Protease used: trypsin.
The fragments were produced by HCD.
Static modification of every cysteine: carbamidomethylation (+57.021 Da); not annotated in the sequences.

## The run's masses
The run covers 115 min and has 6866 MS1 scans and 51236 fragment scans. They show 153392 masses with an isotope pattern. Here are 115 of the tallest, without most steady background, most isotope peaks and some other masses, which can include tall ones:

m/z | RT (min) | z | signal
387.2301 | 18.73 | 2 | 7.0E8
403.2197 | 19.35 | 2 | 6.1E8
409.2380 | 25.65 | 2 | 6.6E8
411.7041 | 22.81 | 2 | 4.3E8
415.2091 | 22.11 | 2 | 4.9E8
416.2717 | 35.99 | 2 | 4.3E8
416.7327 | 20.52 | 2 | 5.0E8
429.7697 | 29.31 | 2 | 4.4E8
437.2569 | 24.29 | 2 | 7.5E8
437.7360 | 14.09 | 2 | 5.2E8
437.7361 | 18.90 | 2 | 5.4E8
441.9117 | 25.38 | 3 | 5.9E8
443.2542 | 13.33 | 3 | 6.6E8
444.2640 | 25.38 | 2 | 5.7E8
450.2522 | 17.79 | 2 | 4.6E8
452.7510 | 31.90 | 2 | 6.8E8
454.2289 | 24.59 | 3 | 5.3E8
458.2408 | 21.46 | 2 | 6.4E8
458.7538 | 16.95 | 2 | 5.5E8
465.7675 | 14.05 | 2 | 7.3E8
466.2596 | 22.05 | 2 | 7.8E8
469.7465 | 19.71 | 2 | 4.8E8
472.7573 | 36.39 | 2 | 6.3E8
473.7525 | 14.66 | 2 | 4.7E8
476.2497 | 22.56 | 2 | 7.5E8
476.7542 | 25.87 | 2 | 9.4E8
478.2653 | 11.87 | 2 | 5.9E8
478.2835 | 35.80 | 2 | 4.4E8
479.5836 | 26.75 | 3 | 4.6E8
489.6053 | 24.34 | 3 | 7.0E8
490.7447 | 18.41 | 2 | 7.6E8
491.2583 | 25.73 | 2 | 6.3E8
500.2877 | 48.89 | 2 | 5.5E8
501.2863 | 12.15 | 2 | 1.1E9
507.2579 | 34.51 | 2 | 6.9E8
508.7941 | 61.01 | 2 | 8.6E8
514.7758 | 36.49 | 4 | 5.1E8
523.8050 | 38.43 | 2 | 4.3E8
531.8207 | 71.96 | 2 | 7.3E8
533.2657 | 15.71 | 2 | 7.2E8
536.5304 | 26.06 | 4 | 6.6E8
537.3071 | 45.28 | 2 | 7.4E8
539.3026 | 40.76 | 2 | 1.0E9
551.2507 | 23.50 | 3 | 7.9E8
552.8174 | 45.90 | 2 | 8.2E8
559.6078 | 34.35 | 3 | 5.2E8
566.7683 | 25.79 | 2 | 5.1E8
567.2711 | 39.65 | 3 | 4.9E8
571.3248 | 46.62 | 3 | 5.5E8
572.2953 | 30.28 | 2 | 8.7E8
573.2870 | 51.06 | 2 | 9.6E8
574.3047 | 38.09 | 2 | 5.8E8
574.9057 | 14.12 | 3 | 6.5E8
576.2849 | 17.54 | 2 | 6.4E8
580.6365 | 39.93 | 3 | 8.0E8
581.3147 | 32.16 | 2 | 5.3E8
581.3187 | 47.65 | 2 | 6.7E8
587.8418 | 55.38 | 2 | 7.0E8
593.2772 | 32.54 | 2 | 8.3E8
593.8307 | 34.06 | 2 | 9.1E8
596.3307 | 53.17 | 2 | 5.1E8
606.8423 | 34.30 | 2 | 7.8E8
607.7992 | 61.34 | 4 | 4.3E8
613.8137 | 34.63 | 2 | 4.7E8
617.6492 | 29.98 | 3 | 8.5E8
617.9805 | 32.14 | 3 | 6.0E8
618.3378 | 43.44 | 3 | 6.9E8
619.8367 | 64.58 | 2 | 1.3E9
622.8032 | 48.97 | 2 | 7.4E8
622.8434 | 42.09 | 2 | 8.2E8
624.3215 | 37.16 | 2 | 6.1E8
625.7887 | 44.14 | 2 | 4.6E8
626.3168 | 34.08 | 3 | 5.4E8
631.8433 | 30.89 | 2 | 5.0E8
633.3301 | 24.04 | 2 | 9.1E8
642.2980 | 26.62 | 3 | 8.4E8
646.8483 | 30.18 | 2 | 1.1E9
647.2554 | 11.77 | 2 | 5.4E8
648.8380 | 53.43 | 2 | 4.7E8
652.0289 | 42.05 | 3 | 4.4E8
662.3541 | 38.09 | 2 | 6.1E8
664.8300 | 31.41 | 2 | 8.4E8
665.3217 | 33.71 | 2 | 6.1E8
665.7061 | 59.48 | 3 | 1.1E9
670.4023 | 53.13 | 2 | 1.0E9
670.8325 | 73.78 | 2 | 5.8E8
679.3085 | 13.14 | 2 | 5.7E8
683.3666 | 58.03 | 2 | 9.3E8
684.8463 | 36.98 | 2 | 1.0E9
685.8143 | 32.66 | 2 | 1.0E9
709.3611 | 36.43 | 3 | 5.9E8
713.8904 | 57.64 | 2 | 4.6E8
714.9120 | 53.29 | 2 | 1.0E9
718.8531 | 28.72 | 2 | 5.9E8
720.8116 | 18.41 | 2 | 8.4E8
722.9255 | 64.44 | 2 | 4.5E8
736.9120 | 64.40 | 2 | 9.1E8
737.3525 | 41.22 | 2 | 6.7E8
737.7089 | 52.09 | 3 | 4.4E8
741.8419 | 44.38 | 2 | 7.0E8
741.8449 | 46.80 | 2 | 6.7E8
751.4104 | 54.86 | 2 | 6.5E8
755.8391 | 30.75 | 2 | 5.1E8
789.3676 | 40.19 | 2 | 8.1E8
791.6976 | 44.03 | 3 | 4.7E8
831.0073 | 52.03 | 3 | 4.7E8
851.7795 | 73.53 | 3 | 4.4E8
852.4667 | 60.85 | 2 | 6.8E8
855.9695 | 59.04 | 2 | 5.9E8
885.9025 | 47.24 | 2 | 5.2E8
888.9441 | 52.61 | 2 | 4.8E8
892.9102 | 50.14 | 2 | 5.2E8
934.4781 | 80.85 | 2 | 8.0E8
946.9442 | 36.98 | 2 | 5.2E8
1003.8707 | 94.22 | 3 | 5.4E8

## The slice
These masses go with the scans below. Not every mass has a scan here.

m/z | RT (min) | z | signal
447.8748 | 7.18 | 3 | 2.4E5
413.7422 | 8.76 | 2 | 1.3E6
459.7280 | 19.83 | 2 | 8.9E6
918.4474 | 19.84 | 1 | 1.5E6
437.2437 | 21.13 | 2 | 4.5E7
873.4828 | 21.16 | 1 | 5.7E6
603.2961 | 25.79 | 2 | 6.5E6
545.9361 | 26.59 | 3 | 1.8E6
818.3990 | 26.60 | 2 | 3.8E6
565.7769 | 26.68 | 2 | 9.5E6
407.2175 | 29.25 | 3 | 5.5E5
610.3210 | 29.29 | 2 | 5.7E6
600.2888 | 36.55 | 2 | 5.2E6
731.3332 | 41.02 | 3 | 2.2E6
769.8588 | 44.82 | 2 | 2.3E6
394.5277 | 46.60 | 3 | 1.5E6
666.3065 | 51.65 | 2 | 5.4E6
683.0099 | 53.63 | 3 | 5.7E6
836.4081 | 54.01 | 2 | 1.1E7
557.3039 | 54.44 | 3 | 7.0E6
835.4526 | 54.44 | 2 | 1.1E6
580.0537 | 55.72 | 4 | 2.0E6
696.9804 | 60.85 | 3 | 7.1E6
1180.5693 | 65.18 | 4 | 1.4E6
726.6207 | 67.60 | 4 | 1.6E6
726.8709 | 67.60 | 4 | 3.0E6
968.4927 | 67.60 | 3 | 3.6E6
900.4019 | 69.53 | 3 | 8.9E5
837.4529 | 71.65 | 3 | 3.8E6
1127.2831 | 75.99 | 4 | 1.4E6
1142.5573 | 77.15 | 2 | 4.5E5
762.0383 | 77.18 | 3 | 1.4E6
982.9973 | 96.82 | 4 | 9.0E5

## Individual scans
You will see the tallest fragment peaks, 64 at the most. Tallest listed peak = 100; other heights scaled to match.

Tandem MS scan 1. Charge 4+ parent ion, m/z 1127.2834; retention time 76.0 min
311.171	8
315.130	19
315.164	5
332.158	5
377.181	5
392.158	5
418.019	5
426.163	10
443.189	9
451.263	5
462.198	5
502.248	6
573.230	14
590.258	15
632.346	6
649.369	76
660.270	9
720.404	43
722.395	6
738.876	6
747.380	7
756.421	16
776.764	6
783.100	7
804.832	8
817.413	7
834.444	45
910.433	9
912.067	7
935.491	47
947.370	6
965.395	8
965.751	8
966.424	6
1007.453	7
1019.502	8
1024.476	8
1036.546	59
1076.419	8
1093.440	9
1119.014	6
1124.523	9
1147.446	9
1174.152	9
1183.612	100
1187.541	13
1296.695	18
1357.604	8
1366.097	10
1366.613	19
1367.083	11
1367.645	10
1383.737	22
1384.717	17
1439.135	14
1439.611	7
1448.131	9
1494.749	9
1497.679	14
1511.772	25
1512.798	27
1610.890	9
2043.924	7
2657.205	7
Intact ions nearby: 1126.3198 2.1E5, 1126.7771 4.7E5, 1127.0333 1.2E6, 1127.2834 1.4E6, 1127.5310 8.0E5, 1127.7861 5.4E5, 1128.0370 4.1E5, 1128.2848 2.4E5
Ion assignments:
315.13 → b3
315.16 → VQS internal
377.18 → NYV internal
392.16 → NNY internal
426.16 → b4-NH3
443.19 → b4
451.26 → y3
462.20 → DAQF internal
573.23 → b5-NH3
590.26 → b5
632.35 → y5-NH3
649.37 → y5
660.27 → b6-NH3
720.40 → y6
817.41 → y7-NH3
834.44 → y7
935.49 → y8
947.37 → b8-H2O
1019.50 → y9-NH3
1036.55 → y9
1076.42 → b9-NH3
1093.44 → b9
1147.45 → b10-NH3
1183.61 → y10
1187.54 → b21^2+
1296.70 → y11
1366.10 → b24^2+
1383.74 → y12
1439.14 → b25-NH3^2+
1494.75 → y13-NH3
1511.77 → y13
Call: QDAQFSCQQACGNLVSIHSIEENNYVQSLFTTNAPTYIR via the M+2 peak
Est. probability: 80%
Next best: none

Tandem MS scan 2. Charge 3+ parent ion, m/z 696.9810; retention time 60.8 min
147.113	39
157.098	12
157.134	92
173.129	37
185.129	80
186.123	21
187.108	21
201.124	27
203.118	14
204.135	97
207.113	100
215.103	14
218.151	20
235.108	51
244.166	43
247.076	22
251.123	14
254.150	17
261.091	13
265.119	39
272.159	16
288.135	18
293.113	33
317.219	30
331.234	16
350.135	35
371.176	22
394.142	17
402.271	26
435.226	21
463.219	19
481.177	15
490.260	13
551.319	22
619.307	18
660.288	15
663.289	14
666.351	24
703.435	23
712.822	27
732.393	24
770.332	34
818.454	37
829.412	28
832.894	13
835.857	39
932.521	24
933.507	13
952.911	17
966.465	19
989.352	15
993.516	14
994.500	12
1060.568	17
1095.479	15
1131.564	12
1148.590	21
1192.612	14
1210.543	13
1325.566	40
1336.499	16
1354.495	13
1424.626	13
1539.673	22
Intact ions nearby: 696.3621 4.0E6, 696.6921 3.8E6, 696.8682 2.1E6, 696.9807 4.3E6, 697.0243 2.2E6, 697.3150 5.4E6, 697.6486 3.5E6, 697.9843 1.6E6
Ion assignments:
147.11 → y1
157.13 → a2
185.13 → b2
186.12 → y2-H2O
187.11 → y2-NH3
204.14 → y2
207.11 → SF-CO internal
215.10 → DV internal
235.11 → SF internal
244.17 → a3
247.08 → MD internal
254.15 → b3-H2O
272.16 → b3
317.22 → y3
350.14 → DSF internal
394.14 → FMD internal
463.22 → DSFI internal
481.18 → SFMD internal
551.32 → y5
663.29 → y11^2+
666.35 → y6
712.82 → y12^2+
770.33 → y13^2+
829.41 → y7
835.86 → y14^2+
952.91 → y16^2+
966.47 → y8
1210.54 → y10
1325.57 → y11
1424.63 → y12
1539.67 → y13
Call: LASFMDVDDEHYDSFIGK
Est. probability: 99%
Next best: none

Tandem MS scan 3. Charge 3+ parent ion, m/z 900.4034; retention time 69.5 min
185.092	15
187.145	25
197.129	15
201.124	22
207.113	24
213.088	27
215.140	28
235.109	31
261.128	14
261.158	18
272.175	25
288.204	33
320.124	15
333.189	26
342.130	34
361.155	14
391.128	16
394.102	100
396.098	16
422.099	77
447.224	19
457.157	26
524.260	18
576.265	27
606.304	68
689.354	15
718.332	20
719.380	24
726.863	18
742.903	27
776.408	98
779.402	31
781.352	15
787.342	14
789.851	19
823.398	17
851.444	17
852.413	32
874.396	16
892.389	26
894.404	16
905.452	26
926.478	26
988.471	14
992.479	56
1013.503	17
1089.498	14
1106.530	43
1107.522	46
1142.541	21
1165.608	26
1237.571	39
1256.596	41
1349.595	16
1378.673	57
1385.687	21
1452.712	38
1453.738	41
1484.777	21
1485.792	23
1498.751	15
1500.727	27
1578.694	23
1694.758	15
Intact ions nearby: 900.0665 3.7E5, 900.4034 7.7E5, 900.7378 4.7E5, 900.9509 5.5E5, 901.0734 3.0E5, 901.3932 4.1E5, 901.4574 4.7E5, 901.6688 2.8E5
Ion assignments:
201.12 → b2
333.19 → y3
342.13 → PDE internal
361.16 → b3
391.13 → CTE internal
457.16 → DPDE internal
606.30 → y5
719.38 → y6
776.41 → y7
789.85 → y14^2+
892.39 → b8
894.40 → prec-NH3^3+
905.45 → y8
992.48 → y9
1089.50 → y10-NH3
1106.53 → y10
1237.57 → y11
1349.60 → y12-NH3
1578.69 → y14
Call: SICTELGMIDPDEMNSEGICLSAR via the M+1 peak
Est. probability: 99%
Next best: none

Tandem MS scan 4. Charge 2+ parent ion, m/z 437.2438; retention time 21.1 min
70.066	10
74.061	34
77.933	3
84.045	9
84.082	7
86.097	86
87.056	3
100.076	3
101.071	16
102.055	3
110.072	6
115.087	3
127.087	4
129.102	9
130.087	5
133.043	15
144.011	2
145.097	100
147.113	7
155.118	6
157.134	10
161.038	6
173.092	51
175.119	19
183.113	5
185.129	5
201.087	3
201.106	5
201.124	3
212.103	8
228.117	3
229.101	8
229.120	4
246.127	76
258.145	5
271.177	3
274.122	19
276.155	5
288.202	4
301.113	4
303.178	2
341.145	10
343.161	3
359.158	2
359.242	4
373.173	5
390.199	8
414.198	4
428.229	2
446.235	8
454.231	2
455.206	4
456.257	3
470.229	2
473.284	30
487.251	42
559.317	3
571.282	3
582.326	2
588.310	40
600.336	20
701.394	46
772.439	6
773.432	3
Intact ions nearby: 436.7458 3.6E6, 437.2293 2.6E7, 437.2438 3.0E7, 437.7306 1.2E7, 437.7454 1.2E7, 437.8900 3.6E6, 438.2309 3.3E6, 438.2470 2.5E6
Ion assignments:
74.06 → a1
86.10 → immonium L/I
87.06 → immonium N
145.10 → a2
157.13 → AL-CO internal
173.09 → b2
175.12 → y1
185.13 → AL internal
201.12 → LD-CO internal
229.12 → LD internal
271.18 → y2-NH3
288.20 → y2
301.11 → DNA internal
343.16 → LDN internal
359.24 → y3
414.20 → ALDN internal
456.26 → y4-NH3
473.28 → y4
571.28 → y5-NH3
588.31 → y5
701.39 → y6
772.44 → y7
Call: TALDNAIR
Est. probability: 99%
Next best: none

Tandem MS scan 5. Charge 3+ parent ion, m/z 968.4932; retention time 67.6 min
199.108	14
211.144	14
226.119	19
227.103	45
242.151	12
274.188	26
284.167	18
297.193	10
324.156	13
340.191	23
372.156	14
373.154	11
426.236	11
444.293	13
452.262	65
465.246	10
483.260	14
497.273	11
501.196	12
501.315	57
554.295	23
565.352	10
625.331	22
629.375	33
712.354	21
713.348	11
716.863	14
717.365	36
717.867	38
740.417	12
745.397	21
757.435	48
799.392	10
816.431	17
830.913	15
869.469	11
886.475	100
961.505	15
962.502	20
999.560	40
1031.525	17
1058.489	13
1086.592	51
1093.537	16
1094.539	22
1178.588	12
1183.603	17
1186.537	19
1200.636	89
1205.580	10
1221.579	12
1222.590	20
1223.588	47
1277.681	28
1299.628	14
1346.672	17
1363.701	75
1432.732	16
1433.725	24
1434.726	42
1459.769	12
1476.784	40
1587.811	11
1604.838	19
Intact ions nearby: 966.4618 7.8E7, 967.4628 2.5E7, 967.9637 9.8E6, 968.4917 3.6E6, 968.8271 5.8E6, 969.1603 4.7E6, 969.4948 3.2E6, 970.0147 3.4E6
Ion assignments:
226.12 → b3
242.15 → LQ internal
274.19 → y2
426.24 → PVSAA internal
444.29 → y4
465.25 → b6-H2O
483.26 → b6
497.27 → PVSAAA internal
501.32 → y5
554.30 → b7
625.33 → b8
629.38 → y6
757.44 → y7
799.39 → b10
886.48 → y8
999.56 → y9
1086.59 → y10
1183.60 → y11-NH3
1186.54 → b15
1200.64 → y11
1299.63 → b16
1346.67 → y12-NH3
1363.70 → y12
1459.77 → y13-NH3
1476.78 → y13
1587.81 → y14-NH3
1604.84 → y14
Call: GAPVSAAASSGGSDALQLYNSIEQQGGIVR
Est. probability: 99%
Next best: none

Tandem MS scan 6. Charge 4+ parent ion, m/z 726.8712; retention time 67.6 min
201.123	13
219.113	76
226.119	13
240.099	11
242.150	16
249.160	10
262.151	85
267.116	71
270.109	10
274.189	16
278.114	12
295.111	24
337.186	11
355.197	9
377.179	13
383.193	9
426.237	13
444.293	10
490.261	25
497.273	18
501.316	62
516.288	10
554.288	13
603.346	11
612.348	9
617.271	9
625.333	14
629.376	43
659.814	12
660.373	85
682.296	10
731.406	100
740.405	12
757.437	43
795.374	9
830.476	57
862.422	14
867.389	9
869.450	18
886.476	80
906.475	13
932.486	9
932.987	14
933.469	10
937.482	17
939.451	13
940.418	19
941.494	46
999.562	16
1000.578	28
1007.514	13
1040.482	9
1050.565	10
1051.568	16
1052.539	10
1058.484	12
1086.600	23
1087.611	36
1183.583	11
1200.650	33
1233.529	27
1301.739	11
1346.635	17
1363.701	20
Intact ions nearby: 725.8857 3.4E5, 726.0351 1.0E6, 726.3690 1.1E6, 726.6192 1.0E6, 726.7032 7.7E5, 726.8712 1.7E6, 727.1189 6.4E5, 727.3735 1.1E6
Ion assignments:
226.12 → b3
274.19 → y2
355.20 → APVS internal
426.24 → PVSAA internal
444.29 → y4
497.27 → PVSAAA internal
501.32 → y5
612.35 → y6-NH3
625.33 → b8
629.38 → y6
740.41 → y7-NH3
757.44 → y7
869.45 → y8-NH3
886.48 → y8
999.56 → y9
1086.60 → y10
1087.61 → y10 iso1
1363.70 → y12
Call: GAPVSAAASSGGSDALQLYNSIEQQGGIVR via the M+1 peak
Est. probability: 90%
Next best: none

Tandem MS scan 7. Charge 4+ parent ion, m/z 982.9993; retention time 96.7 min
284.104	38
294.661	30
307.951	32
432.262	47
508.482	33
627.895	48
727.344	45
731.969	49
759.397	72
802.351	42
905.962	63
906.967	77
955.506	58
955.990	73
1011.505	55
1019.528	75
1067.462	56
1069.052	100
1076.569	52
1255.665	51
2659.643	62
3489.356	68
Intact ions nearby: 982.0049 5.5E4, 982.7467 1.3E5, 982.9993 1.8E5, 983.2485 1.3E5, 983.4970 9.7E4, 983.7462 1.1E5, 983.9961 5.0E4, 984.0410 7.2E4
Ion assignments:
432.26 → y3
759.40 → y6
802.35 → b7-H2O
905.96 → y17^2+
955.51 → y18^2+
1019.53 → y19^2+
1069.05 → y20^2+
Call: AFWNSDVSVQADVATSLVQVANALGANHTTTPTEWVK via the M+1 peak
Est. probability: 60%
Next best: none

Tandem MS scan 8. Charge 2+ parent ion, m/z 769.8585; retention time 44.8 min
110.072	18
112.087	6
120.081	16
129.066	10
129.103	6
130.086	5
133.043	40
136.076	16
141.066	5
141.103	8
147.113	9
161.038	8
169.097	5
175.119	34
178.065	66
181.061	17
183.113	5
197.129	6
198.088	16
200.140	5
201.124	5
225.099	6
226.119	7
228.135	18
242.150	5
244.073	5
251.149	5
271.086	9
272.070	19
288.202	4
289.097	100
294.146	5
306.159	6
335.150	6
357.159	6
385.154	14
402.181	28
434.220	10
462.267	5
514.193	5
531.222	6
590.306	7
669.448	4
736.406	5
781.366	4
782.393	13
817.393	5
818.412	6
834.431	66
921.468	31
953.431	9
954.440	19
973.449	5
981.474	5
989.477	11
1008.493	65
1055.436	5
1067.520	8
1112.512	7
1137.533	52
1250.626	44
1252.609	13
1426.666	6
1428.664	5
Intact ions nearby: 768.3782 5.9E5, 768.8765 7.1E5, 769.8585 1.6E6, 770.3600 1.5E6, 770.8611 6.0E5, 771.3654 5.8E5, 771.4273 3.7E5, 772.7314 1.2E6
Ion assignments:
112.09 → immonium R-NH3
120.08 → immonium F
133.04 → a1
175.12 → y1
200.14 → VQ-CO internal
228.14 → VQ internal
242.15 → QL internal
271.09 → b2-H2O
272.07 → b2-NH3
289.10 → b2
306.16 → y2
385.15 → b3-NH3
402.18 → b3
434.22 → y3
514.19 → b4-NH3
531.22 → b4
590.31 → y5
817.39 → y7-NH3
834.43 → y7
921.47 → y8
1008.49 → y9
1137.53 → y10
1250.63 → y11
Call: CQLESSPFGVQMR
Est. probability: 99%
Next best: none

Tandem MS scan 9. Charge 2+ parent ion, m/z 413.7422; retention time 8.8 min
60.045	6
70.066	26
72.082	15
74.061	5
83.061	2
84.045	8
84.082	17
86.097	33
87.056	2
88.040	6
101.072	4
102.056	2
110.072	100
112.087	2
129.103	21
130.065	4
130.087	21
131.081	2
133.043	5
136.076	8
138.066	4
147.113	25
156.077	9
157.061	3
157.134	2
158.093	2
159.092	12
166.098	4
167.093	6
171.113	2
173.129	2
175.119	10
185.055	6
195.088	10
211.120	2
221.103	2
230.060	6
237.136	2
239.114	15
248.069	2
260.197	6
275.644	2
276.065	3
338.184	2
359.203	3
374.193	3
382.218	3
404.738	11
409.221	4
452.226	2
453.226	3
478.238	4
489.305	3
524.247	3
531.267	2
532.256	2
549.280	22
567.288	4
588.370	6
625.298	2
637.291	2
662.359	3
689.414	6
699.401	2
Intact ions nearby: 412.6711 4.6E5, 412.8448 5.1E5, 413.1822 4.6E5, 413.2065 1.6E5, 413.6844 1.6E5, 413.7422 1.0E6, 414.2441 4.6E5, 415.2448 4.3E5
Ion assignments:
60.05 → immonium S
72.08 → immonium V
74.06 → immonium T
84.08 → immonium K-NH3
86.10 → immonium L/I
110.07 → immonium H
129.10 → y1-H2O
130.09 → y1-NH3
147.11 → y1
171.11 → VA internal
211.12 → a2
221.10 → b2-H2O
239.11 → b2
260.20 → y2
338.18 → b3
404.74 → prec-H2O^2+
409.22 → b4
478.24 → b5-H2O
489.31 → y5
549.28 → b6-H2O
567.29 → b6
588.37 → y6
662.36 → b7-H2O
689.41 → y7
Call: HTVASALK
Est. probability: 99%
Next best: none

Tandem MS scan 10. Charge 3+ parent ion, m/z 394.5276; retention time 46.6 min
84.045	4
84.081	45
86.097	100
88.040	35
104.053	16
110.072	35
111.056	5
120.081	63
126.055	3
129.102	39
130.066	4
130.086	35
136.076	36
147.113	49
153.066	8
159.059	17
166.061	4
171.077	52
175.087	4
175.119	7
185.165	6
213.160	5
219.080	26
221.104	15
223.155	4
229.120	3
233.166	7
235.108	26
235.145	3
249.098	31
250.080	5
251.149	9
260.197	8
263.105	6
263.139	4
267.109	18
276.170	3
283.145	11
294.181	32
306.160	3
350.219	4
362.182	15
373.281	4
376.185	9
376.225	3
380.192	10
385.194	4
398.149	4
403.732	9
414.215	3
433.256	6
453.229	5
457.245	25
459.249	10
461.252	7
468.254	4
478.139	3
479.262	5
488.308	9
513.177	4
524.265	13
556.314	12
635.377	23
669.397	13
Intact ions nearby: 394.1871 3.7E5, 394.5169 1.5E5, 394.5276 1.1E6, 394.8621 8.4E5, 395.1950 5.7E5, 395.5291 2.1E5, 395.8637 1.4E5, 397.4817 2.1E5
Ion assignments:
84.05 → immonium E-H2O
84.08 → immonium K-NH3
86.10 → immonium L/I
88.04 → a1
104.05 → immonium M
110.07 → immonium H
120.08 → immonium F
129.10 → y1-H2O
130.09 → y1-NH3
136.08 → immonium Y
147.11 → y1
185.17 → LV-CO internal
213.16 → LV internal
219.08 → a2
223.16 → HL-CO internal
235.15 → VY-CO internal
249.10 → EH-H2O internal
251.15 → HL internal
263.14 → VY internal
267.11 → EH internal
276.17 → y2-H2O
294.18 → y2
350.22 → HLV internal
362.18 → EHL-H2O internal
376.23 → LVY internal
380.19 → EHL internal
398.15 → MEH internal
403.73 → y6^2+
457.25 → y3
459.25 → y7-H2O^2+
468.25 → y7^2+
479.26 → EHLV internal
513.18 → b4
556.31 → y4
669.40 → y5
Call: DMEHLVYFK
Est. probability: 99%
Next best: none

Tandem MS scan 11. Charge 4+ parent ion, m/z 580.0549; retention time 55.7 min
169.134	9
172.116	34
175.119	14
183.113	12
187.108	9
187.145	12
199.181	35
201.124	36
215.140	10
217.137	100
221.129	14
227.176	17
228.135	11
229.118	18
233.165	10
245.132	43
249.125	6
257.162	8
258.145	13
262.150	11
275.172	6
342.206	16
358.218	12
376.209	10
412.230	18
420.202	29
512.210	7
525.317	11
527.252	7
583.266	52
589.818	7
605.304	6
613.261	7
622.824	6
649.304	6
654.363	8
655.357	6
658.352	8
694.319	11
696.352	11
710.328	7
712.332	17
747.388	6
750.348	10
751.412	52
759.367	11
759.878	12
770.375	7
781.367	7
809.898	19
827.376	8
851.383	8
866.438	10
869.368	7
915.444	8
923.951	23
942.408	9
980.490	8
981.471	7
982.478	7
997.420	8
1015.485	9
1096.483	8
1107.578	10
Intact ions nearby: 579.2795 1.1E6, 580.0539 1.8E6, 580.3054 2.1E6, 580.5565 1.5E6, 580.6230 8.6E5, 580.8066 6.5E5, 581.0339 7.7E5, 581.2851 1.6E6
Ion assignments:
217.14 → a2
245.13 → b2
257.16 → y2-H2O
258.15 → y2-NH3
275.17 → y2
342.21 → ILD internal
358.22 → b3
376.21 → y6^2+
412.23 → y3
525.32 → y4
605.30 → PELHQ internal
622.82 → y10^2+
654.36 → y5
751.41 → y6
759.37 → y13^2+
809.90 → y14^2+
866.44 → y15^2+
915.44 → y16-NH3^2+
923.95 → y16^2+
980.49 → y17^2+
1107.58 → y9
Call: MIILDLTSDAHEQVPELHQK
Est. probability: 99%
Next best: none

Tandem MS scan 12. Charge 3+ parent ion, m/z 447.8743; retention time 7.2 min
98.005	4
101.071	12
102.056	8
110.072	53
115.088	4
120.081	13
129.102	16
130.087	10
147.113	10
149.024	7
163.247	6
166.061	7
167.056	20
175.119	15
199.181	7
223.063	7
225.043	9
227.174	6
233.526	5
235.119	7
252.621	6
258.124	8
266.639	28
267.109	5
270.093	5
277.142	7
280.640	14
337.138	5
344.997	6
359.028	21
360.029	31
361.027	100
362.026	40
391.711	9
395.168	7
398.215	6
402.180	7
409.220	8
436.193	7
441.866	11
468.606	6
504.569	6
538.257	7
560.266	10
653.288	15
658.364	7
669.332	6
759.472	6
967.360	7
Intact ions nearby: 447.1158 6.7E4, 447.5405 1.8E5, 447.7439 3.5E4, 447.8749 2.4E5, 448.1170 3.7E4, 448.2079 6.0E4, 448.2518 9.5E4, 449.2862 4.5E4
Ion assignments:
101.07 → immonium Q
102.06 → immonium E
110.07 → immonium H
120.08 → immonium F
175.12 → y1
277.14 → b2-NH3
280.64 → b4^2+
395.17 → EHQ internal
402.18 → b6^2+
409.22 → y3
441.87 → prec-NH3^3+
538.26 → y4
560.27 → b4
653.29 → y5
Call: HREHQDEFSR via the M+1 peak
Est. probability: 98%
Next best: none

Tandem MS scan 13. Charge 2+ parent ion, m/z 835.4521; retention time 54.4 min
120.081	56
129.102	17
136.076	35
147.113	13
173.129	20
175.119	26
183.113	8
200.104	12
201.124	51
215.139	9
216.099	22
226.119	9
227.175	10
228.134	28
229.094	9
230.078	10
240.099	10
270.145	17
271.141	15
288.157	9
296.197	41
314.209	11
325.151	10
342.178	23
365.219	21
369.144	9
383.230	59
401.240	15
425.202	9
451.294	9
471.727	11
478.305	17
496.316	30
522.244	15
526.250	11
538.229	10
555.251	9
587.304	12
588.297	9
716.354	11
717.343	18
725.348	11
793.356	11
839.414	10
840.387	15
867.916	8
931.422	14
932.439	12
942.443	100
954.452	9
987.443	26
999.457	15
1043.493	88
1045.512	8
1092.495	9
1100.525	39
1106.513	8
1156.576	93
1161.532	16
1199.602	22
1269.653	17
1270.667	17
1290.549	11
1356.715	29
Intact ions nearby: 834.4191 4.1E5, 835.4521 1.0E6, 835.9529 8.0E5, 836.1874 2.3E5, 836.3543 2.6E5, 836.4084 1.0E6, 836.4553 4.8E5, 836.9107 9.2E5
Ion assignments:
120.08 → immonium F
173.13 → a2
175.12 → y1
183.11 → b2-H2O
201.12 → b2
215.14 → IT internal
227.18 → II internal
270.15 → SIS-H2O internal
288.16 → SIS internal
296.20 → b3-H2O
314.21 → b3
383.23 → b4-H2O
401.24 → b4
471.73 → y7^2+
496.32 → b5-H2O
522.24 → y8^2+
587.30 → y4
716.35 → y5
942.44 → y7
1043.49 → y8
1156.58 → y9
1269.65 → y10
1270.67 → y10 iso1
Call: LSISIITPEEFHQR
Est. probability: 99%
Next best: none
Apparently also in the isolation window: LNNMVLFDQATYDK [z=2] - y1 147.11, b2 228.13, b3 342.18, y3 425.20, y4 526.25, y6 725.35, y8 987.44, y9 1100.53, y10 1199.60

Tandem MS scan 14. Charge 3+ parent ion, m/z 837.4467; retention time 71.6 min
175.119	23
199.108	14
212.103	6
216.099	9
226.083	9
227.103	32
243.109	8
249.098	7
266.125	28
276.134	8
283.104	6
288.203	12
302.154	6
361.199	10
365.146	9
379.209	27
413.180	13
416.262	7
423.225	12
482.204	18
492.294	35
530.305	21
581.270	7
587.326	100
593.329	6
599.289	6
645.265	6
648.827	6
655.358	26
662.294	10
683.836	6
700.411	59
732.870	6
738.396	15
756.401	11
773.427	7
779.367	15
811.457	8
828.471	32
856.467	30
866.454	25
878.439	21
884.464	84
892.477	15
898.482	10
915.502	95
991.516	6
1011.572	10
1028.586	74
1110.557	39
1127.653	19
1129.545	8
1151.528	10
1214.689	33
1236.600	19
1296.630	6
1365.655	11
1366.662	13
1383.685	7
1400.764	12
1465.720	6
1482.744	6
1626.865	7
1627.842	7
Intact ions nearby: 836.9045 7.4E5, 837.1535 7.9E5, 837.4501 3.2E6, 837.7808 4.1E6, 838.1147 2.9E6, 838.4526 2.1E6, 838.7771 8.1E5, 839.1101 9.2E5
Ion assignments:
175.12 → y1
199.11 → PE-CO internal
216.10 → SQ internal
227.10 → PE internal
243.11 → NQ internal
249.10 → b2-NH3
266.13 → b2
288.20 → y2
361.20 → b3-H2O
379.21 → b3
413.18 → PEW internal
416.26 → y3
492.29 → b4
530.31 → y4
587.33 → y5
648.83 → b10^2+
655.36 → b5
700.41 → y6
732.87 → b12-H2O^2+
738.40 → b6-H2O
756.40 → b6
828.47 → y7
856.47 → a7
866.45 → b7-H2O
884.46 → b7
898.48 → y8-NH3
915.50 → y8
1028.59 → y9
1110.56 → b9
1127.65 → y10
1214.69 → y11
1296.63 → b10
1365.66 → b11-H2O
1366.66 → b11-H2O iso1
1400.76 → y12
1465.72 → b12-NH3
1482.74 → b12
1626.87 → y14
Call: HQIIYTQPEWSVLSQIGNQLR
Est. probability: 99%
Next best: none

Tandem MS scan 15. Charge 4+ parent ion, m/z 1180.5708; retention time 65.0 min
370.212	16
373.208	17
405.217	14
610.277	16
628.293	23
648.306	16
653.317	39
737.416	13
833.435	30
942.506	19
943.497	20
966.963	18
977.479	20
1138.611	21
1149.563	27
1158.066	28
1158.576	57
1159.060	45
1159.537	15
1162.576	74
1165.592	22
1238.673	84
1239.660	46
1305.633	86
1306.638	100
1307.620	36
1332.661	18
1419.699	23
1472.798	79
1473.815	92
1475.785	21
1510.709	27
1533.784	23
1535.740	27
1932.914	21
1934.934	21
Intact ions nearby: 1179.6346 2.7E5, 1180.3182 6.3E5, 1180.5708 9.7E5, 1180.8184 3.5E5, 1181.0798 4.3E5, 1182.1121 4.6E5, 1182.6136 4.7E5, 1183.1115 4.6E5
Ion assignments: no ion series assigned
Call: not identified

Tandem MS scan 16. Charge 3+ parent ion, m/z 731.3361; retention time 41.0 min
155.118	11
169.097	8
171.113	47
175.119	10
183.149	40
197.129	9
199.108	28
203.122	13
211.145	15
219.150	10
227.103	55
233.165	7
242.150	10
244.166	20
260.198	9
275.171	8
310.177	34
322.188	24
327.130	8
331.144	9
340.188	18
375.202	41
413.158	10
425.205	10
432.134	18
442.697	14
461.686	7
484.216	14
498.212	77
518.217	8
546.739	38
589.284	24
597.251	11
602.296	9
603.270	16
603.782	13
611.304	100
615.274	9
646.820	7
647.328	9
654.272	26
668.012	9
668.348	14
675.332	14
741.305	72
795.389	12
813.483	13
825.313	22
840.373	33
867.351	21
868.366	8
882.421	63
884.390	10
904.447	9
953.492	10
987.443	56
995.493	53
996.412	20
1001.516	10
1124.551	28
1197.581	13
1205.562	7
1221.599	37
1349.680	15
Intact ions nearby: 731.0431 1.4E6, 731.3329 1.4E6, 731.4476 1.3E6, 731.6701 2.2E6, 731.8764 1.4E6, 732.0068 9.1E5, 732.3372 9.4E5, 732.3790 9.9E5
Ion assignments:
171.11 → b2
310.18 → y2
331.14 → b3
425.21 → y3
498.21 → b8^2+
546.74 → b9^2+
597.25 → y5
615.27 → b5
654.27 → y6
741.31 → y7
840.37 → y8
867.35 → b7
884.39 → b16^2+
987.44 → y9
1197.58 → y11
1205.56 → b10
Call: GICFHHDQPIFVSGGDDYK
Est. probability: 99%
Next best: none

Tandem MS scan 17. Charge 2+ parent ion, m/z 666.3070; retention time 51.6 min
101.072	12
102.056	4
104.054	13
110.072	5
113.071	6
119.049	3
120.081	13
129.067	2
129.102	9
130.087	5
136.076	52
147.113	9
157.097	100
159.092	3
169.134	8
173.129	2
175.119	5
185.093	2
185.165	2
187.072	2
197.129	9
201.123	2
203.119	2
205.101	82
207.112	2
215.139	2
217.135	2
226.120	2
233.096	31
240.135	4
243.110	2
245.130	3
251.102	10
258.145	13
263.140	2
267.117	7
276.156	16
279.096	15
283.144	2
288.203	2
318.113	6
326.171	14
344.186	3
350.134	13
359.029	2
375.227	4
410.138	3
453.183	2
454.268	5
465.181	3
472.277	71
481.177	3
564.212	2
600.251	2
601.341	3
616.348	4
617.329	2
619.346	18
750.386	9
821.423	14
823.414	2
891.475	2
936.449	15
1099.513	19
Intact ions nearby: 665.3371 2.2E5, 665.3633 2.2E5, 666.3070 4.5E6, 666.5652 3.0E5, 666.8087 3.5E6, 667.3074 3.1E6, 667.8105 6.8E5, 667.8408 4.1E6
Ion assignments:
102.06 → immonium E
104.05 → immonium M
120.08 → immonium F
129.10 → y1-H2O
130.09 → y1-NH3
136.08 → immonium Y
147.11 → y1
169.13 → PV-CO internal
187.07 → DA internal
197.13 → PV internal
205.10 → a2
217.14 → FP-CO internal
233.10 → b2
245.13 → FP internal
251.10 → YD-CO internal
258.15 → y2-H2O
276.16 → y2
279.10 → YD internal
318.11 → DAM internal
326.17 → PVE internal
350.13 → YDA internal
375.23 → y3
410.14 → MYD internal
454.27 → y4-H2O
465.18 → DAMF internal
472.28 → y4
481.18 → MYDA internal
564.21 → b5-H2O
601.34 → y5-H2O
619.35 → y5
750.39 → y6
821.42 → y7
936.45 → y8
1099.51 → y9
Call: TMYDAMFPVEK
Est. probability: 99%
Next best: none

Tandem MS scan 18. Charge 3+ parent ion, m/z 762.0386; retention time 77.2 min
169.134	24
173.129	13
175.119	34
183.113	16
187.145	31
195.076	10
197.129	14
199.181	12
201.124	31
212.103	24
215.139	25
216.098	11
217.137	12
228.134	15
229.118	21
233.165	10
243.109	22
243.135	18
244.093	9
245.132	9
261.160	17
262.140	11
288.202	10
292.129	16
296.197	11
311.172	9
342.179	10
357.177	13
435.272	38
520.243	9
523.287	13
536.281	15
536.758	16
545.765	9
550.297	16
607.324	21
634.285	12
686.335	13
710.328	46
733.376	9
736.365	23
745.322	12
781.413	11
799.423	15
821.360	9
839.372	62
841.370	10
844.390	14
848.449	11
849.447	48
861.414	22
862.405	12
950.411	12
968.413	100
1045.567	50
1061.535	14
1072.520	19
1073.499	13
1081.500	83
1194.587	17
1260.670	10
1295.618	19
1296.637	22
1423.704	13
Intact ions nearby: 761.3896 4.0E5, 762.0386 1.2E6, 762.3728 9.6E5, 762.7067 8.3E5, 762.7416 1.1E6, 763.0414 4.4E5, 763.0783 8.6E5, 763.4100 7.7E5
Ion assignments:
175.12 → y1
187.15 → TL-CO internal
197.13 → TL-H2O internal
201.12 → a2
215.14 → TL internal
228.13 → QV internal
229.12 → b2
233.17 → FI-CO internal
243.11 → QN internal
243.14 → LE internal
261.16 → FI internal
288.20 → y2
292.13 → YQ internal
342.18 → NQV internal
435.27 → y3
520.24 → b4
550.30 → y4
634.29 → b5
710.33 → y5
745.32 → b6-NH3
821.36 → y6-H2O
839.37 → y6
844.39 → b7-NH3
861.41 → b7
950.41 → y7-H2O
968.41 → y7
1072.52 → b9-H2O
1073.50 → b9-NH3
1081.50 → y8
1194.59 → y9
1295.62 → y10
1423.70 → y11
Call: IDYQNQVQTLLEECDFIR
Est. probability: 99%
Next best: none
Apparently also in the isolation window: VTLEDQIVQTNPVLEAFGNAK [z=3] - y5 536.28, y6 607.32, b6 686.34, y7 736.37, b7 799.42, y8 849.45, y10 1045.57

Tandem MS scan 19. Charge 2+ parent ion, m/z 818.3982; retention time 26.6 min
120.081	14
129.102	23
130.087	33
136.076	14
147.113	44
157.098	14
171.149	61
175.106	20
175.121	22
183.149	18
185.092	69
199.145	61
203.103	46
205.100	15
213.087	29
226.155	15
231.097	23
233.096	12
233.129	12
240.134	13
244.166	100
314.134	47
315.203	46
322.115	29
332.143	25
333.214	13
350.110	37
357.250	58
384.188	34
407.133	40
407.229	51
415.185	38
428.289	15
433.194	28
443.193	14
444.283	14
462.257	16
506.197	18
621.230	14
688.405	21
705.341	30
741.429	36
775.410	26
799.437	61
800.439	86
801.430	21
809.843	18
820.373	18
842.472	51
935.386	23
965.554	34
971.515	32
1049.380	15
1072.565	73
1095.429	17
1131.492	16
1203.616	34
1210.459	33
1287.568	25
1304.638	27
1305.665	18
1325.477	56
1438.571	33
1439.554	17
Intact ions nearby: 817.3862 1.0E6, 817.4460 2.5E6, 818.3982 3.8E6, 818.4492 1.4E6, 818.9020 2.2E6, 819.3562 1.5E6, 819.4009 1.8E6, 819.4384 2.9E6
Ion assignments:
129.10 → y1-H2O
130.09 → y1-NH3
147.11 → y1
175.11 → a2
185.09 → b2-H2O
203.10 → b2
226.16 → y2-H2O
244.17 → y2
314.13 → b3-H2O
315.20 → y3
332.14 → b3
415.19 → b4-H2O
428.29 → y4
433.19 → b4
741.43 → y7
842.47 → y8
971.52 → y9
1072.57 → y10
1203.62 → y11
Call: TTETMTETGQQLAPK
Est. probability: 99%
Next best: none

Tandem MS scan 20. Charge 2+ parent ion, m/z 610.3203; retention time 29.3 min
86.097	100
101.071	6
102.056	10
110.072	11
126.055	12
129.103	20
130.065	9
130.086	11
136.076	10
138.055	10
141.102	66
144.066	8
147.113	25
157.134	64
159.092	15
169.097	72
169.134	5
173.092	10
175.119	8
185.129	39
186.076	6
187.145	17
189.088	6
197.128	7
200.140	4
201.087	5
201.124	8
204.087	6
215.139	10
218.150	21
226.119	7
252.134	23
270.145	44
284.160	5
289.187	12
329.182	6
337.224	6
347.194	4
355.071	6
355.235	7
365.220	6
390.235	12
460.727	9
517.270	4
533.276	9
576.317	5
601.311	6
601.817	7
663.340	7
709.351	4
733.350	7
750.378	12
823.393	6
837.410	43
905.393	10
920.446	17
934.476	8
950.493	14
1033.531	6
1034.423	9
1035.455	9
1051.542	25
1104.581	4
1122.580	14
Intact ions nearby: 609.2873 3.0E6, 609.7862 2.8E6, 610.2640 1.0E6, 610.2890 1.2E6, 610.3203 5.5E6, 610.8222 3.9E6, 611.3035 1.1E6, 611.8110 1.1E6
Ion assignments:
86.10 → immonium L/I
129.10 → y1-H2O
130.09 → y1-NH3
141.10 → a2
147.11 → y1
159.09 → immonium W
169.10 → b2
173.09 → AT internal
187.15 → TI-CO internal
197.13 → TI-H2O internal
200.14 → y2-H2O
201.12 → y2-NH3
215.14 → TI internal
218.15 → y2
252.13 → b3-H2O
270.15 → b3
289.19 → y3
365.22 → b4-H2O
390.24 → y4
517.27 → y10-H2O^2+
576.32 → y5
601.31 → prec-H2O^2+
601.82 → prec-H2O^2+ iso1
663.34 → y6
733.35 → y7-NH3
750.38 → y7
837.41 → y8
950.49 → y9
1033.53 → y10-H2O
1051.54 → y10
1122.58 → y11
Call: PATISSSWTAAK
Est. probability: 99%
Next best: none

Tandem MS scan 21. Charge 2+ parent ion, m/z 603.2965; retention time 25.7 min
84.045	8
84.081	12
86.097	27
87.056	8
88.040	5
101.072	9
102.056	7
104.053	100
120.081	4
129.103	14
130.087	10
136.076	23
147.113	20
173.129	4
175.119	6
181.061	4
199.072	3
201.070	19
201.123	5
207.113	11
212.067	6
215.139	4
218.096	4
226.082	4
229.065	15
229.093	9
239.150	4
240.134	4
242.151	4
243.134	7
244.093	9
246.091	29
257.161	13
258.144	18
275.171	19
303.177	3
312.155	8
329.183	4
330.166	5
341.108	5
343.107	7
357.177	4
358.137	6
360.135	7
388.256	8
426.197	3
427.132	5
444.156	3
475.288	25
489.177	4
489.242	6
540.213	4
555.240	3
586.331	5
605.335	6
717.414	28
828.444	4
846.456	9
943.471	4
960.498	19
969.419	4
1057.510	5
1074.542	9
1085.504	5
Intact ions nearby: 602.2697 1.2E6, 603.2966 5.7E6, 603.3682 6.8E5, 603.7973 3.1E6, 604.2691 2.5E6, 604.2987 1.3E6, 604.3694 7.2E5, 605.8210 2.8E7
Ion assignments:
84.05 → immonium E-H2O
84.08 → immonium K-NH3
86.10 → immonium L/I
87.06 → immonium N
101.07 → immonium Q
102.06 → immonium E
104.05 → immonium M
129.10 → y1-H2O
130.09 → y1-NH3
147.11 → y1
173.13 → SI-CO internal
201.12 → SI internal
215.14 → EL-CO internal
218.10 → a2
226.08 → NE-H2O internal
229.07 → b2-NH3
229.09 → NN internal
242.15 → IQ internal
243.13 → EL internal
244.09 → NE internal
246.09 → b2
257.16 → y2-H2O
258.14 → y2-NH3
275.17 → y2
312.16 → LES-H2O internal
329.18 → SIQ internal
330.17 → LES internal
343.11 → b3-NH3
357.18 → NEL internal
358.14 → NNE internal
360.14 → b3
388.26 → y3
475.29 → y4
489.18 → b4
717.41 → y6
828.44 → y7-H2O
846.46 → y7
943.47 → y8-NH3
960.50 → y8
1057.51 → y9-NH3
1074.54 → y9
Call: MNNELESIQK
Est. probability: 99%
Next best: none

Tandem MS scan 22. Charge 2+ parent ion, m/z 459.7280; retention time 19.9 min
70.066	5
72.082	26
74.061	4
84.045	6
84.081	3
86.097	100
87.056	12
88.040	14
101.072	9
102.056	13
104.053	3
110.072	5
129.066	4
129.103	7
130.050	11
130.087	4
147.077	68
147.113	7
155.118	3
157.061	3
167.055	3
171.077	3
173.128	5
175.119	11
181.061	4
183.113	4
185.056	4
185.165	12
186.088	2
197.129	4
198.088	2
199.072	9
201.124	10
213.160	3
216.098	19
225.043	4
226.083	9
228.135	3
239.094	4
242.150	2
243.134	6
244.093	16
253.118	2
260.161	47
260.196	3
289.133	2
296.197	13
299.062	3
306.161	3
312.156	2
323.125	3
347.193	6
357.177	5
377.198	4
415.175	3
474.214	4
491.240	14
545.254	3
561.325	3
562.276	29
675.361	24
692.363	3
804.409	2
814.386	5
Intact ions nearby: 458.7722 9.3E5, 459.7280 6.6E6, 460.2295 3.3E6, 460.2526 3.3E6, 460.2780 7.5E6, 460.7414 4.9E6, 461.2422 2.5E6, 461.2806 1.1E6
Ion assignments:
84.05 → immonium E-H2O
86.10 → immonium L/I
87.06 → a1
102.06 → immonium E
104.05 → immonium M
175.12 → y1
186.09 → AN internal
216.10 → a2
226.08 → b2-H2O
243.13 → EL internal
244.09 → b2
289.13 → y2-NH3
306.16 → y2
357.18 → b3
377.20 → y3
474.21 → y4-NH3
491.24 → y4
545.25 → y5-NH3
562.28 → y5
675.36 → y6
804.41 → y7
Call: NELANAMR
Est. probability: 99%
Next best: none

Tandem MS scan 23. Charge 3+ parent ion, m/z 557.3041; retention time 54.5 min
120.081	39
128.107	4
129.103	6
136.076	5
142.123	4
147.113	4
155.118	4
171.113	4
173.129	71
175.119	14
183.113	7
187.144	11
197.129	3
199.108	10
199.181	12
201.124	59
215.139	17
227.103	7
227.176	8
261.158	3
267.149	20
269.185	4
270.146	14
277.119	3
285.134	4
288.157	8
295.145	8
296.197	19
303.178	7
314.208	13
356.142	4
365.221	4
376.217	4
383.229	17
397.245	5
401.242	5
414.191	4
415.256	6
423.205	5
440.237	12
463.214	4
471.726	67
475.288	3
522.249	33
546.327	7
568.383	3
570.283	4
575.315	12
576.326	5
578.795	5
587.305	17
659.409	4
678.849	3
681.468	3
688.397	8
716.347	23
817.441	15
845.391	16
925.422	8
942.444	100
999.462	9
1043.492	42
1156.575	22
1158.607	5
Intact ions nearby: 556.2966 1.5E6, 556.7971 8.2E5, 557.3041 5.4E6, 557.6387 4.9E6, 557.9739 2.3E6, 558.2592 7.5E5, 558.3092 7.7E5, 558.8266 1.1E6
The same neutral mass as scan 13, in a different charge state and at about the same time. The peaks in common include scan 13's y1, y4, y5, y7, y7^2+, y8, y8^2+ and y9.
Ion assignments:
120.08 → immonium F
171.11 → TP-CO internal
173.13 → a2
175.12 → y1
183.11 → b2-H2O
187.14 → IT-CO internal
197.13 → IT-H2O internal
199.11 → TP internal
199.18 → II-CO internal
201.12 → b2
215.14 → IT internal
227.10 → PE internal
227.18 → II internal
270.15 → SIS-H2O internal
277.12 → EF internal
285.13 → FH internal
288.16 → SIS internal
296.20 → b3-H2O
303.18 → y2
314.21 → b3
383.23 → b4-H2O
401.24 → b4
414.19 → y6-H2O^2+
415.26 → SIIT internal
440.24 → y3
463.21 → y7-NH3^2+
471.73 → y7^2+
522.25 → y8^2+
570.28 → y4-NH3
578.80 → y9^2+
587.31 → y4
678.85 → y11^2+
716.35 → y5
845.39 → y6
925.42 → y7-NH3
942.44 → y7
1043.49 → y8
1156.58 → y9
Call: LSISIITPEEFHQR
Est. probability: 99%
Next best: none

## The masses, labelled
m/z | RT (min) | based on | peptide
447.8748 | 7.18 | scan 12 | HREHQDEFSR via the M+1 peak
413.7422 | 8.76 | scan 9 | HTVASALK
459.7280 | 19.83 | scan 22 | NELANAMR
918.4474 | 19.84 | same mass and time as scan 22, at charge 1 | NELANAMR
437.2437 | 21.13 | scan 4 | TALDNAIR
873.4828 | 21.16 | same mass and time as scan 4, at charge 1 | TALDNAIR
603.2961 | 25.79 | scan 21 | MNNELESIQK
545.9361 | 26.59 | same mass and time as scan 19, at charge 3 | TTETMTETGQQLAPK
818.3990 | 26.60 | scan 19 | TTETMTETGQQLAPK
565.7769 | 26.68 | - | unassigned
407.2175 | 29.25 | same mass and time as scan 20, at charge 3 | PATISSSWTAAK
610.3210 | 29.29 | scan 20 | PATISSSWTAAK
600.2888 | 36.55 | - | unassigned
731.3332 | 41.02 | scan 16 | GICFHHDQPIFVSGGDDYK
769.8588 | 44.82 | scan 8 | CQLESSPFGVQMR
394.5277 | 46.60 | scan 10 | DMEHLVYFK
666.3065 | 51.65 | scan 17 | TMYDAMFPVEK
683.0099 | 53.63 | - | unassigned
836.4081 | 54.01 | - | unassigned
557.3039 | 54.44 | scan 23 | LSISIITPEEFHQR
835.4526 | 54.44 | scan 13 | LSISIITPEEFHQR
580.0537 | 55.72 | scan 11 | MIILDLTSDAHEQVPELHQK
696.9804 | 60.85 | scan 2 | LASFMDVDDEHYDSFIGK
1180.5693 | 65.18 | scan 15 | unassigned
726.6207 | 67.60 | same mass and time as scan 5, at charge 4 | GAPVSAAASSGGSDALQLYNSIEQQGGIVR
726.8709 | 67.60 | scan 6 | GAPVSAAASSGGSDALQLYNSIEQQGGIVR via the M+1 peak
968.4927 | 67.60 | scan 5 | GAPVSAAASSGGSDALQLYNSIEQQGGIVR
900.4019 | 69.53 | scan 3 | SICTELGMIDPDEMNSEGICLSAR via the M+1 peak
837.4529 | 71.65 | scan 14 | HQIIYTQPEWSVLSQIGNQLR
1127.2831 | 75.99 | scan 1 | QDAQFSCQQACGNLVSIHSIEENNYVQSLFTTNAPTYIR via the M+2 peak (uncertain)
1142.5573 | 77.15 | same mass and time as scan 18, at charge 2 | IDYQNQVQTLLEECDFIR
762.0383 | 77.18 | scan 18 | IDYQNQVQTLLEECDFIR
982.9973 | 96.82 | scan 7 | AFWNSDVSVQADVATSLVQVANALGANHTTTPTEWVK via the M+1 peak (uncertain)